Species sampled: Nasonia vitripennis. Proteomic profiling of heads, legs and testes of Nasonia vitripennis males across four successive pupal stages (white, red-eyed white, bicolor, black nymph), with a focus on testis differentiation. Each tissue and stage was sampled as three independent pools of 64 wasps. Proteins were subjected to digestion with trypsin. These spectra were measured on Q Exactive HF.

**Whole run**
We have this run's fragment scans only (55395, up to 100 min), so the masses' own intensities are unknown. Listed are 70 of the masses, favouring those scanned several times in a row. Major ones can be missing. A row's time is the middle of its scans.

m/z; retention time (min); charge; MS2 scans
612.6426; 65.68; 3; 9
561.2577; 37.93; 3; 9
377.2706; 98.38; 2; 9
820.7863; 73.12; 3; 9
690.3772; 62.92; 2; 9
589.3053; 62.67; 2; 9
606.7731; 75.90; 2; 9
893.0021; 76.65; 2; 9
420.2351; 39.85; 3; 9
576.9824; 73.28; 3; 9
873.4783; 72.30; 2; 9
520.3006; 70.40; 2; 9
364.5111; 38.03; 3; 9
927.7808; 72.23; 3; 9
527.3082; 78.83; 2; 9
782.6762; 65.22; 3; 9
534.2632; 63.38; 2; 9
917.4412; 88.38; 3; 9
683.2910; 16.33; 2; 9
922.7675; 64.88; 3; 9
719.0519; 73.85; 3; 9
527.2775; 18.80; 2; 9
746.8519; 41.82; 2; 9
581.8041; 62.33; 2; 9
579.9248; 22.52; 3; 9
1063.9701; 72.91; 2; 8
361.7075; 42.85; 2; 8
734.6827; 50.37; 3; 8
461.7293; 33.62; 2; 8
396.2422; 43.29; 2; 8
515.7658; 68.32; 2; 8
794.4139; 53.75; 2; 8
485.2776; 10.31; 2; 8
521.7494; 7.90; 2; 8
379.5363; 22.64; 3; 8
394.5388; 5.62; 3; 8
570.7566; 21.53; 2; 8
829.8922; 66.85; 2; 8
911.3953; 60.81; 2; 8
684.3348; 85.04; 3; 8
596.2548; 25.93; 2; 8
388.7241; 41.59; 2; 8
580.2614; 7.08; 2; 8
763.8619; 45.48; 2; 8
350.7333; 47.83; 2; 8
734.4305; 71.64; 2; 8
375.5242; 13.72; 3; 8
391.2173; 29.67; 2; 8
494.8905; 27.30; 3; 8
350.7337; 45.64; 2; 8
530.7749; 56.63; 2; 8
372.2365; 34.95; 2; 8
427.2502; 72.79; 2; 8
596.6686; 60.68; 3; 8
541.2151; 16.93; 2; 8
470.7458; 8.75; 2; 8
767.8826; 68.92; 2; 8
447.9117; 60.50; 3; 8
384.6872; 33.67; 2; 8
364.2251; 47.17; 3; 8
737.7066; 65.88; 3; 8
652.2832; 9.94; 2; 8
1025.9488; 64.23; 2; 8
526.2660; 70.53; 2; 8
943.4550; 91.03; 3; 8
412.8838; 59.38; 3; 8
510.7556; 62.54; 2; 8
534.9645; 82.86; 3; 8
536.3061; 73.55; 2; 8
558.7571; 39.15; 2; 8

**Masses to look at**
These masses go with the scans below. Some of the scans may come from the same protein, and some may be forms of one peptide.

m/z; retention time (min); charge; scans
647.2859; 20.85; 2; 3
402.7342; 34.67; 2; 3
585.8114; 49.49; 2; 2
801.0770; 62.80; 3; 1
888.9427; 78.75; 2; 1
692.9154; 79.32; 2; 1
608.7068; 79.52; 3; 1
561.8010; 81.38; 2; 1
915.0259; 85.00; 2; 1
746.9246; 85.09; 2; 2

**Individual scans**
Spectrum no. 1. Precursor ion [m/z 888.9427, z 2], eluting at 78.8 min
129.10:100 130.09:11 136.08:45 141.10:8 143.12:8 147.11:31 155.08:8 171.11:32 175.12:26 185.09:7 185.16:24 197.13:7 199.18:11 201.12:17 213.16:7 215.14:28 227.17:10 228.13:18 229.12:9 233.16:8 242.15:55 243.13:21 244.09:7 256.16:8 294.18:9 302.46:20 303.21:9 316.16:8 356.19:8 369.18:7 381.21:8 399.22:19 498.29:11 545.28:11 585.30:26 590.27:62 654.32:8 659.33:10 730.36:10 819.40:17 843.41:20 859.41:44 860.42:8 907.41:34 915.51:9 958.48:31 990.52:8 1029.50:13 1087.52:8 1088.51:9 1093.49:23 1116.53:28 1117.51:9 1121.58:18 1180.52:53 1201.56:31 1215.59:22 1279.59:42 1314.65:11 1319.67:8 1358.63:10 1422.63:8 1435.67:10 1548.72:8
What each peak is: 590.27: y(5); 1180.52: y(10); 1279.59: y(11); 907.41: y(8); 215.14: a(2); 1116.53: y(10)-CH4SO; 175.12: y(1); 1093.49: y(9); 1215.59: y(11)-CH4SO; 243.13: b(2); 843.41: y(8)-CH4SO; 399.22: b(4); 1314.65: y(12)-CH4SO; 498.29: b(5); 1435.67: y(13); 316.16: y(3)-NH3; 256.16: int VGV; 381.21: b(4)-H2O
Putative IDs:
* ELVGVVSWGM[+15.9949]IPC[+57.0215]GTR - 99%
From: chymotrypsin (100118930, A0A7M6UPA8)

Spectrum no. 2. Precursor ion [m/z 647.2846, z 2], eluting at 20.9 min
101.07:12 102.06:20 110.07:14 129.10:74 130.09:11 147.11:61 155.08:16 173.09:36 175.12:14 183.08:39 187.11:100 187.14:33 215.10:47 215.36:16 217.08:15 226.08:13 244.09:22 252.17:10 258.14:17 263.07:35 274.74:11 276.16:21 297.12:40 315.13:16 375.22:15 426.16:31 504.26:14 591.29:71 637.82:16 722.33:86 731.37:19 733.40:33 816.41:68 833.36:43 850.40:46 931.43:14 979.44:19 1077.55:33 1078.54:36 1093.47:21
What each peak is: 722.33: y(6); 129.10: y(1)-H2O; 591.29: y(5); 147.11: y(1); 850.40: y(7); 833.36: y(7)-NH3; 297.12: b(3)-H2O; 183.08: b(2)-H2O; 173.09: a(2); 426.16: b(4)-H2O; 244.09: int NE; 276.16: y(2); 1093.47: y(9); 102.06: a(1); 979.44: y(8); 258.14: y(2)-H2O; 315.13: b(3); 375.22: y(3); 217.08: int SE; 504.26: y(4); 226.08: int NE-H2O; 101.07: immonium Q; 130.09: y(1)-NH3
Putative IDs:
* EANEQMSEVEK - 99%
From: chymotrypsin (100118930, A0A7M6UPA8)

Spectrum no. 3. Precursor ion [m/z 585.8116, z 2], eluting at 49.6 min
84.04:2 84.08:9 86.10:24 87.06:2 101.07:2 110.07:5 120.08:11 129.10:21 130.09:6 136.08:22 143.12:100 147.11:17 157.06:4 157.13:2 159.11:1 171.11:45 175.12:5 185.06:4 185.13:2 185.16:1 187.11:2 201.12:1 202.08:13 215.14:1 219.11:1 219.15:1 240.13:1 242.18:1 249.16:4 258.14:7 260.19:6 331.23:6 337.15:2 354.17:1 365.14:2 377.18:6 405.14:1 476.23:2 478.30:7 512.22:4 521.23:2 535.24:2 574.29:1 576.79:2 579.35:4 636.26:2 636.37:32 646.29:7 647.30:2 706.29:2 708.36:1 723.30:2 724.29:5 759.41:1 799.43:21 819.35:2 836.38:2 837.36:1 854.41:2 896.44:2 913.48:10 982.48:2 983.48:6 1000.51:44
What each peak is: 143.12: a(2); 171.11: b(2); 1000.51: y(9); 636.37: y(6); 86.10: immonium L/I; 136.08: immonium Y; 129.10: y(1)-H2O; 799.43: y(7); 147.11: y(1); 202.08: int SN; 120.08: immonium F; 913.48: y(8); 84.08: immonium K-NH3; 258.14: b(3); 478.30: y(4); 983.48: y(9)-NH3; 260.19: y(2); 331.23: y(3); 377.18: int GTFA; 130.09: y(1)-NH3; 579.35: y(5); 187.11: int VS; 535.24: b(5); 87.06: immonium N; 896.44: y(8)-NH3; 365.14: int SNY; 185.13: int AI; 157.13: int AI-CO; 242.18: y(2)-H2O; 240.13: b(3)-H2O; 354.17: b(4)-H2O; 219.11: int FA; 159.11: int VS-CO
Putative IDs:
* AVSNYGTFAIK - 99%
From: chymotrypsin (100118930, A0A7M6UPA8)

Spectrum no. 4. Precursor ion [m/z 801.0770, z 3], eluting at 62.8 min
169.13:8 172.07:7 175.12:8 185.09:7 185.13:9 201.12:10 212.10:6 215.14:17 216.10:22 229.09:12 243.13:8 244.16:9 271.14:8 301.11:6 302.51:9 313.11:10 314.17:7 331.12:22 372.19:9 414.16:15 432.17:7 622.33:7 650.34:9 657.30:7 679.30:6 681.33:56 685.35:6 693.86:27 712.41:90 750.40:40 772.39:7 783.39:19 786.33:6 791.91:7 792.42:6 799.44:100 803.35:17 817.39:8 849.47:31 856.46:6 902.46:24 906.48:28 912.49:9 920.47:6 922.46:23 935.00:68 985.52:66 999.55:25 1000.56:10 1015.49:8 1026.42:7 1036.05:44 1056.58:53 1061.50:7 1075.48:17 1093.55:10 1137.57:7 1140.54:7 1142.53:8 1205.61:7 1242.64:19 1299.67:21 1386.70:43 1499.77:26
What each peak is: 799.44: y(7); 712.41: y(6); 935.00: y(18)²⁺; 985.52: y(19)²⁺; 1056.58: y(10); 1036.05: y(20)²⁺; 1386.70: y(13); 750.40: y(14)²⁺; 849.47: y(16)²⁺; 906.48: y(17)²⁺; 693.86: y(13)²⁺; 1499.77: y(14); 999.55: y(9); 216.10: b(3); 331.12: b(4); 1299.67: y(12); 1242.64: y(11); 803.35: b(9); 414.16: b(5)-H2O; 1093.55: y(21)²⁺; 313.11: b(4)-H2O; 201.12: int LS; 372.19: int TGNV; 650.34: y(12)²⁺; 244.16: y(2); 1142.53: b(13)-NH3; 271.14: int GNV; 1015.49: b(11); 432.17: b(5); 172.07: int GN; 185.09: int SP; 685.35: y(13)-NH3²⁺; 786.33: b(9)-NH3
Putative IDs:
* AGSDTTGNVVLSGWGSISPTNRPK - 99%
From: chymotrypsin (100118930, A0A7M6UPA8)

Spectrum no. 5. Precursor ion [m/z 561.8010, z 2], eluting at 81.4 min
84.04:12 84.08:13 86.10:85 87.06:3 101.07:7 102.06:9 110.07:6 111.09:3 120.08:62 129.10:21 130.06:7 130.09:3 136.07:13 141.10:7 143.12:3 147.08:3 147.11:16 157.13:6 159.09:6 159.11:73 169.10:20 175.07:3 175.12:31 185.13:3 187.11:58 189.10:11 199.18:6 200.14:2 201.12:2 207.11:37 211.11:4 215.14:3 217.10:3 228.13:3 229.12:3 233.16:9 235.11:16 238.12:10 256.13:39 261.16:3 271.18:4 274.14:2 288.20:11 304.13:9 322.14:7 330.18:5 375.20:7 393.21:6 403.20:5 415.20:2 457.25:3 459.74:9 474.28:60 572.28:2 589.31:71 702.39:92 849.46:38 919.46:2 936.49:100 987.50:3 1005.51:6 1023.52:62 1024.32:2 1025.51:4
What each peak is: 936.49: y(7); 702.39: y(5); 86.10: immonium L/I; 159.11: a(2); 589.31: y(4); 1023.52: y(8); 120.08: immonium F; 474.28: y(3); 187.11: b(2); 256.13: b(3)-H2O; 849.46: y(6); 207.11: int SF-CO; 175.12: y(1); 169.10: b(2)-H2O; 235.11: int SF; 288.20: y(2); 233.16: int FI-CO; 304.13: int SSF-H2O; 459.74: y(7)-H2O²⁺; 322.14: int SSF; 1005.51: y(8)-H2O; 159.09: immonium W; 403.20: b(4)-H2O; 271.18: y(2)-NH3; 261.16: int FI; 229.12: int ID; 217.10: int SF-H2O; 457.25: y(3)-NH3; 175.07: int SS; 147.08: int SS-CO; 201.12: int ID-CO; 274.14: b(3); 919.46: y(7)-NH3; 572.28: y(4)-NH3
Putative IDs:
* VSSFIDWIR - 99%
From: chymotrypsin (100118930, A0A7M6UPA8)

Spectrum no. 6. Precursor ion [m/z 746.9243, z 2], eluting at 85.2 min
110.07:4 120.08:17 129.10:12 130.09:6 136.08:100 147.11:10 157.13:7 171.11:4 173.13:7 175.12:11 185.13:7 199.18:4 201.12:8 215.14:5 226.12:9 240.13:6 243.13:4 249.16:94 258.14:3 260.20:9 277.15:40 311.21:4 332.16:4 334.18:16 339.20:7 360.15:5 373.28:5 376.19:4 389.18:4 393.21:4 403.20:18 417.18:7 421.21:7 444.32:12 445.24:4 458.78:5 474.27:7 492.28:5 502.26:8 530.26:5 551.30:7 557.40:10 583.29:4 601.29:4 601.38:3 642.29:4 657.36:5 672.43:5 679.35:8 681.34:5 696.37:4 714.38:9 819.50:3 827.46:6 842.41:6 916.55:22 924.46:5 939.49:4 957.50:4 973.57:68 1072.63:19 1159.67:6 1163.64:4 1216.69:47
What each peak is: 136.08: immonium Y; 249.16: a(2); 973.57: y(9); 1216.69: y(12); 277.15: b(2); 916.55: y(8); 1072.63: y(10); 403.20: b(4)-H2O; 120.08: immonium F; 334.18: b(3); 444.32: y(4); 129.10: y(1)-H2O; 557.40: y(5); 147.11: y(1); 260.20: y(2); 502.26: b(5)-H2O; 185.13: int IA; 421.21: b(4); 417.18: int GPFD; 157.13: int IA-CO; 1159.67: y(11); 240.13: int LGS-H2O; 130.09: y(1)-NH3; 672.43: y(6); 360.15: int PFD; 657.36: int PFDIAL; 373.28: y(3); 458.78: y(8)²⁺; 376.19: int FDI; 171.11: int LG; 393.21: a(4); 819.50: y(7); 258.14: int LGS
Putative IDs:
* YLGSVGPFDIALLK - 99%
From: chymotrypsin (100118930, A0A7M6UPA8)

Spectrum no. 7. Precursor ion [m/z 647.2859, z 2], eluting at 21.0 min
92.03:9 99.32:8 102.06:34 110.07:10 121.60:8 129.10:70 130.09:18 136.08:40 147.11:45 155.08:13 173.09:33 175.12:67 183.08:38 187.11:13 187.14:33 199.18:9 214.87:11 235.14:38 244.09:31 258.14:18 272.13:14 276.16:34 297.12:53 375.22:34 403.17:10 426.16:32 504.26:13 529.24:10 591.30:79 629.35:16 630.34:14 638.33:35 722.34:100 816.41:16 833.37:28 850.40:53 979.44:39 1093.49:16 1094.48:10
Same precursor as scan 2 and at about the same time. Shared peaks include scan 2's y(2), y(3), y(4), y(5), y(6), y(7), y(8) and y(9).
What each peak is: 722.34: y(6); 591.30: y(5); 129.10: y(1)-H2O; 850.40: y(7); 297.12: b(3)-H2O; 147.11: y(1); 979.44: y(8); 183.08: b(2)-H2O; 102.06: a(1); 375.22: y(3); 276.16: y(2); 173.09: a(2); 426.16: b(4)-H2O; 244.09: int NE; 833.37: y(7)-NH3; 130.09: y(1)-NH3; 258.14: y(2)-H2O; 1093.49: y(9); 504.26: y(4)
Putative IDs:
* EANEQMSEVEK - 99%
From: chymotrypsin (100118930, A0A7M6UPA8)

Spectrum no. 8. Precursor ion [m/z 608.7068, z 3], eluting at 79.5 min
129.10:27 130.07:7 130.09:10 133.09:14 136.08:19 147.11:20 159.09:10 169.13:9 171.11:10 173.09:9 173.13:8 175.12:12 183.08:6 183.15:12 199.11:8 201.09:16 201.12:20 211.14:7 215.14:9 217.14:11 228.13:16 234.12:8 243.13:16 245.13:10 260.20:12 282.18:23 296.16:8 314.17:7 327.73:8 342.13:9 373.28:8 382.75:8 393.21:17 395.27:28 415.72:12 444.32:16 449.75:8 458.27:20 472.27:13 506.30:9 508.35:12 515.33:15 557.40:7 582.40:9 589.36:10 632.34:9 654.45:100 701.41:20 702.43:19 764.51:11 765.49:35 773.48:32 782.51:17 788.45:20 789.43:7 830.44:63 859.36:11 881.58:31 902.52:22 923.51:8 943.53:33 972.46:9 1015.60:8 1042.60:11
What each peak is: 654.45: y(6); 830.44: b(7); 765.49: y(7)-NH3; 943.53: b(8); 881.58: y(8); 395.27: int PIAL; 129.10: y(1)-H2O; 282.18: int PIA; 147.11: y(1); 782.51: y(7); 228.13: int VQ; 243.13: int EI; 444.32: y(4); 472.27: b(8)²⁺; 415.72: b(7)²⁺; 508.35: int PIALI; 183.15: int PL-CO; 260.20: y(2); 1042.60: b(9); 130.09: y(1)-NH3; 171.11: a(2); 215.14: int EI-CO; 373.28: y(3); 199.11: b(2); 327.73: y(6)²⁺; 211.14: int PL; 557.40: y(5)
Putative IDs:
* TPLKFNEIVQPIALIK - 99%
From: chymotrypsin (100118930, A0A7M6UPA8)

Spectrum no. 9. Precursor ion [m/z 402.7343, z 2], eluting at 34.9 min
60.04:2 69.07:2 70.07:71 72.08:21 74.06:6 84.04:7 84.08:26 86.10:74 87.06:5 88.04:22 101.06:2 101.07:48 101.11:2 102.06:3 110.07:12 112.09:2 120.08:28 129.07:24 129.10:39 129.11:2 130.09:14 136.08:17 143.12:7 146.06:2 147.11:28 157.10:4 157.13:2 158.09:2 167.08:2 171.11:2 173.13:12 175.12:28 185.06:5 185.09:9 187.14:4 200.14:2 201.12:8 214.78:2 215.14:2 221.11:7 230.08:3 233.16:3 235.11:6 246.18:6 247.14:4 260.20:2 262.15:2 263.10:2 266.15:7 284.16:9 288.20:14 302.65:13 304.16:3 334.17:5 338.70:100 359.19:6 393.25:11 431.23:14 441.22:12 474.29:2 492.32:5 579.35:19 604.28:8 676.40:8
What each peak is: 338.70: y(6)²⁺; 70.07: immonium P; 101.07: a(2); 129.10: y(1)-H2O; 147.11: y(1); 120.08: immonium F; 84.08: immonium K-NH3; 129.07: b(2); 72.08: immonium V; 579.35: y(5); 130.09: y(1)-NH3; 431.23: int PSVF; 393.25: y(3); 185.09: int PS; 284.16: int PSV; 676.40: y(6); 266.15: int PSV-H2O; 246.18: y(2); 492.32: y(4); 334.17: int SVF; 157.10: int PS-CO; 247.14: int VF; 60.04: immonium S; 167.08: int PS-H2O; 101.11: immonium K
Putative IDs:
* GAPSVFVK - 99%
From: chymotrypsin (100118930, A0A7M6UPA8)

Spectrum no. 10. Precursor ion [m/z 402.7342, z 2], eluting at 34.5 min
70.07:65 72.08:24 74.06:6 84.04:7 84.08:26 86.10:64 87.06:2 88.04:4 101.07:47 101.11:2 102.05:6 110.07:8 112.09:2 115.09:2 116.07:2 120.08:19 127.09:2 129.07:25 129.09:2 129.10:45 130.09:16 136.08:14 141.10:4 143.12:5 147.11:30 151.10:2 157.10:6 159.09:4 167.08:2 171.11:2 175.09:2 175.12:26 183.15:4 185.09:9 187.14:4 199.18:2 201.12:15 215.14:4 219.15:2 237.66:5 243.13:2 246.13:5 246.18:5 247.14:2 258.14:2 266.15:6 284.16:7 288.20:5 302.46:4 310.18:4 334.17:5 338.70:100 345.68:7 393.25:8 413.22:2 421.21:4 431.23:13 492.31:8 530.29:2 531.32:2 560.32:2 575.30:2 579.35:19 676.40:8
Same precursor as scan 9 and at about the same time. Recurring here: that scan's b(2), y(1), y(2), y(3), y(4), y(5), y(6) and y(6)²⁺.
What each peak is: 338.70: y(6)²⁺; 70.07: immonium P; 101.07: a(2); 129.10: y(1)-H2O; 147.11: y(1); 84.08: immonium K-NH3; 129.07: b(2); 72.08: immonium V; 120.08: immonium F; 579.35: y(5); 130.09: y(1)-NH3; 431.23: int PSVF; 185.09: int PS; 492.31: y(4); 393.25: y(3); 676.40: y(6); 284.16: int PSV; 157.10: int PS-CO; 266.15: int PSV-H2O; 334.17: int SVF; 246.18: y(2); 247.14: int VF; 530.29: int PSVFV; 219.15: int VF-CO; 167.08: int PS-H2O; 101.11: immonium K
Putative IDs:
* GAPSVFVK - 99%
From: chymotrypsin (100118930, A0A7M6UPA8)

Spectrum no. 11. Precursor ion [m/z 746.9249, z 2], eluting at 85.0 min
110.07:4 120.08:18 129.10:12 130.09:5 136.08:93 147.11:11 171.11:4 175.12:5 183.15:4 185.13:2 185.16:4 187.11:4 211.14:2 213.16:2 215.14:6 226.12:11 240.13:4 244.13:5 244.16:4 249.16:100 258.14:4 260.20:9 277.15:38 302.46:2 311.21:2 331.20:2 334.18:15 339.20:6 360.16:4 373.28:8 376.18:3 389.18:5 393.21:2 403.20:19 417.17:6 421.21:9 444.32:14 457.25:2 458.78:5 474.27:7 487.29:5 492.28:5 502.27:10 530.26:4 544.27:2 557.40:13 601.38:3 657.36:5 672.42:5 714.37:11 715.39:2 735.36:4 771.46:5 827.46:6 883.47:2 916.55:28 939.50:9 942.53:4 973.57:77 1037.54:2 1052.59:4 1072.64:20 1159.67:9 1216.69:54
Same precursor as scan 6 and at about the same time. The peaks in common include that scan's y(5), y(6), y(8), y(8)²⁺, y(9), y(10), y(11) and y(12).
What each peak is: 249.16: a(2); 136.08: immonium Y; 973.57: y(9); 1216.69: y(12); 277.15: b(2); 916.55: y(8); 1072.64: y(10); 403.20: b(4)-H2O; 120.08: immonium F; 334.18: b(3); 444.32: y(4); 557.40: y(5); 129.10: y(1)-H2O; 147.11: y(1); 226.12: int GSV-H2O; 502.27: b(5)-H2O; 260.20: y(2); 421.21: b(4); 1159.67: y(11); 373.28: y(3); 417.17: int GPFD; 672.42: y(6); 244.13: int GSV; 458.78: y(8)²⁺; 487.29: y(9)²⁺; 657.36: int PFDIAL; 130.09: y(1)-NH3; 240.13: int LGS-H2O; 258.14: int LGS; 171.11: int LG; 187.11: int SV; 360.16: int PFD; 544.27: int PFDIA; 185.13: int IA; 393.21: a(4)
Putative IDs:
* YLGSVGPFDIALLK - 99%
From: chymotrypsin (100118930, A0A7M6UPA8)

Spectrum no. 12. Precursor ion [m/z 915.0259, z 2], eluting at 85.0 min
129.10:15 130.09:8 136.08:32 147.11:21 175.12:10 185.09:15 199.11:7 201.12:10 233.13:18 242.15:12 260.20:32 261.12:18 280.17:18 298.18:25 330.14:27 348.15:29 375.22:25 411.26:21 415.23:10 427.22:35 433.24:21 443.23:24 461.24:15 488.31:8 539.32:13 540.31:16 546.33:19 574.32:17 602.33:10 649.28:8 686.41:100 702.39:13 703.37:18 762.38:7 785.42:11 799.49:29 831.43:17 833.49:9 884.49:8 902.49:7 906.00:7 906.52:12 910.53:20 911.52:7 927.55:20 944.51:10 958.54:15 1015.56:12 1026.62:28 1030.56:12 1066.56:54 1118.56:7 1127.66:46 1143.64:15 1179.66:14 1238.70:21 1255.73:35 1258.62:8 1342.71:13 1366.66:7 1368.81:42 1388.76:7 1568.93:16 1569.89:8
What each peak is: 686.41: y(6); 1127.66: y(10); 1368.81: y(12); 427.22: int PTID; 1255.73: y(11); 260.20: y(2); 136.08: immonium Y; 348.15: b(3); 799.49: y(7); 1026.62: y(9); 330.14: b(3)-H2O; 298.18: int PSI; 375.22: y(3); 443.23: b(4)-H2O; 1238.70: y(11)-NH3; 147.11: y(1); 411.26: int PSIL; 433.24: a(4); 927.55: y(8); 910.53: y(8)-NH3; 546.33: a(5); 280.17: int PSI-H2O; 261.12: b(2); 233.13: a(2); 574.32: b(5); 1568.93: y(14); 540.31: int PTIDL; 461.24: b(4); 185.09: int PS; 129.10: y(1)-H2O; 1143.64: b(10); 702.39: b(6); 539.32: int PSILQ; 242.15: int LQ; 1030.56: b(9); 906.52: precursor-NH3²⁺; 785.42: b(7)-H2O; 201.12: int SI; 833.49: y(15)²⁺; 130.09: y(1)-NH3; 488.31: y(4); 884.49: b(8)-H2O; 199.11: int PT
Putative IDs:
* YPSILQTVQLPTIDLK - 99%
From: chymotrypsin (100118930, A0A7M6UPA8)

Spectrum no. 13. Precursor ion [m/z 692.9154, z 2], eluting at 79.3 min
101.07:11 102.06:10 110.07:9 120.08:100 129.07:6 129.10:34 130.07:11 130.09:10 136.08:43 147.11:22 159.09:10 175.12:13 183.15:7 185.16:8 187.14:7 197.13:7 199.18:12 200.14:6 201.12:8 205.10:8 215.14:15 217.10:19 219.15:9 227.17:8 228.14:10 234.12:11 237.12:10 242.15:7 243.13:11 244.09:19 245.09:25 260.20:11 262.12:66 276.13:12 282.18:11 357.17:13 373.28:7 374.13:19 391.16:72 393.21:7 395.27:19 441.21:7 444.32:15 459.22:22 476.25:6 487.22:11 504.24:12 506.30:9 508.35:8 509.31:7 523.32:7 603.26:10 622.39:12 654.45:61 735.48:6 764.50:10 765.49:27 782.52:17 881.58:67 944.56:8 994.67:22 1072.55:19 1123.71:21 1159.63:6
Relative to scan 8, the neutral mass is about 439.28 Da lighter. The peaks in common include scan 8's y(1), y(2), y(3), y(4), y(6), y(7) and y(8). Shifted by that mass: scan 8's b(7) to 391.16 (b(3) here), b(8) to 504.24 (b(4) here).
What each peak is: 120.08: immonium F; 391.16: b(3); 881.58: y(8); 262.12: b(2); 654.45: y(6); 129.10: y(1)-H2O; 765.49: y(7)-NH3; 245.09: b(2)-NH3; 147.11: y(1); 994.67: y(9); 1123.71: y(10); 395.27: int PIAL; 374.13: b(3)-NH3; 244.09: int NE; 782.52: y(7); 215.14: int EI-CO; 444.32: y(4); 357.17: int NEI; 504.24: b(4); 199.18: int LI-CO; 487.22: b(4)-NH3; 101.07: immonium Q; 243.13: int EI; 260.20: y(2); 282.18: int PIA; 234.12: a(2); 228.14: int VQ; 130.09: y(1)-NH3; 102.06: immonium E; 508.35: int PIALI; 227.17: int LI; 373.28: y(3); 200.14: int VQ-CO; 476.25: a(4)
Putative IDs:
* FNEIVQPIALIK - 99%
From: chymotrypsin (100118930, A0A7M6UPA8)

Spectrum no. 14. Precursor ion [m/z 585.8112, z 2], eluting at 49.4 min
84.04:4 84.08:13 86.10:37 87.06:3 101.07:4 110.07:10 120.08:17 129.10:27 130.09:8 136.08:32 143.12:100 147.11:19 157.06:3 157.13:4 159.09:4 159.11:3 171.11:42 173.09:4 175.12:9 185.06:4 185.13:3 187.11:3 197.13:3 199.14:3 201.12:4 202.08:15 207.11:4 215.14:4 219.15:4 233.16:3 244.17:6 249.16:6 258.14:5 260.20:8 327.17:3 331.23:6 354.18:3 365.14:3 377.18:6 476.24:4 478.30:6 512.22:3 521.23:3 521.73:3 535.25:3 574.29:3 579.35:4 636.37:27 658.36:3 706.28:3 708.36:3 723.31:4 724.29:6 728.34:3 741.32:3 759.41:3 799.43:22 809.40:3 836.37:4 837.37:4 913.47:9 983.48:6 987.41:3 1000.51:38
Same precursor as scan 3 and at about the same time. Shared peaks include that scan's y(2), y(3), y(4), y(5), y(6), y(7), y(8) and y(9).
What each peak is: 143.12: a(2); 171.11: b(2); 1000.51: y(9); 86.10: immonium L/I; 136.08: immonium Y; 129.10: y(1)-H2O; 636.37: y(6); 799.43: y(7); 147.11: y(1); 120.08: immonium F; 202.08: int SN; 84.08: immonium K-NH3; 913.47: y(8); 260.20: y(2); 130.09: y(1)-NH3; 478.30: y(4); 331.23: y(3); 983.48: y(9)-NH3; 377.18: int GTFA; 258.14: b(3); 579.35: y(5); 157.13: int AI-CO; 354.18: b(4)-H2O; 187.11: int VS; 87.06: immonium N; 159.11: int VS-CO; 365.14: int SNY; 185.13: int AI; 535.25: b(5)
Putative IDs:
* AVSNYGTFAIK - 99%
From: chymotrypsin (100118930, A0A7M6UPA8)

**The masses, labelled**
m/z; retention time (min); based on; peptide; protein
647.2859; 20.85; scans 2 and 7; EANEQMSEVEK; chymotrypsin (A0A7M6UPA8)
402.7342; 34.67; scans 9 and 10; GAPSVFVK; chymotrypsin (A0A7M6UPA8)
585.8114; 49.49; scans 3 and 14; AVSNYGTFAIK; chymotrypsin (A0A7M6UPA8)
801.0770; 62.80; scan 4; AGSDTTGNVVLSGWGSISPTNRPK; chymotrypsin (A0A7M6UPA8)
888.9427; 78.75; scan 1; ELVGVVSWGM[+15.9949]IPC[+57.0215]GTR; chymotrypsin (A0A7M6UPA8)
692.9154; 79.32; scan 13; FNEIVQPIALIK; chymotrypsin (A0A7M6UPA8)
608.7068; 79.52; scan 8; TPLKFNEIVQPIALIK; chymotrypsin (A0A7M6UPA8)
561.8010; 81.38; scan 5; VSSFIDWIR; chymotrypsin (A0A7M6UPA8)
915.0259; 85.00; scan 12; YPSILQTVQLPTIDLK; chymotrypsin (A0A7M6UPA8)
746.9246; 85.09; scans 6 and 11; YLGSVGPFDIALLK; chymotrypsin (A0A7M6UPA8)

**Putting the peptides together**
- Scans 1, 2, 3, 4, 5, 6, 7, 8, 9, 10, 11, 12, 13 and 14: 10 peptides of chymotrypsin (100118930, A0A7M6UPA8). These scans cover residues 81-91, 101-111, 118-131, 134-189 and 238-270 of its 287 residues.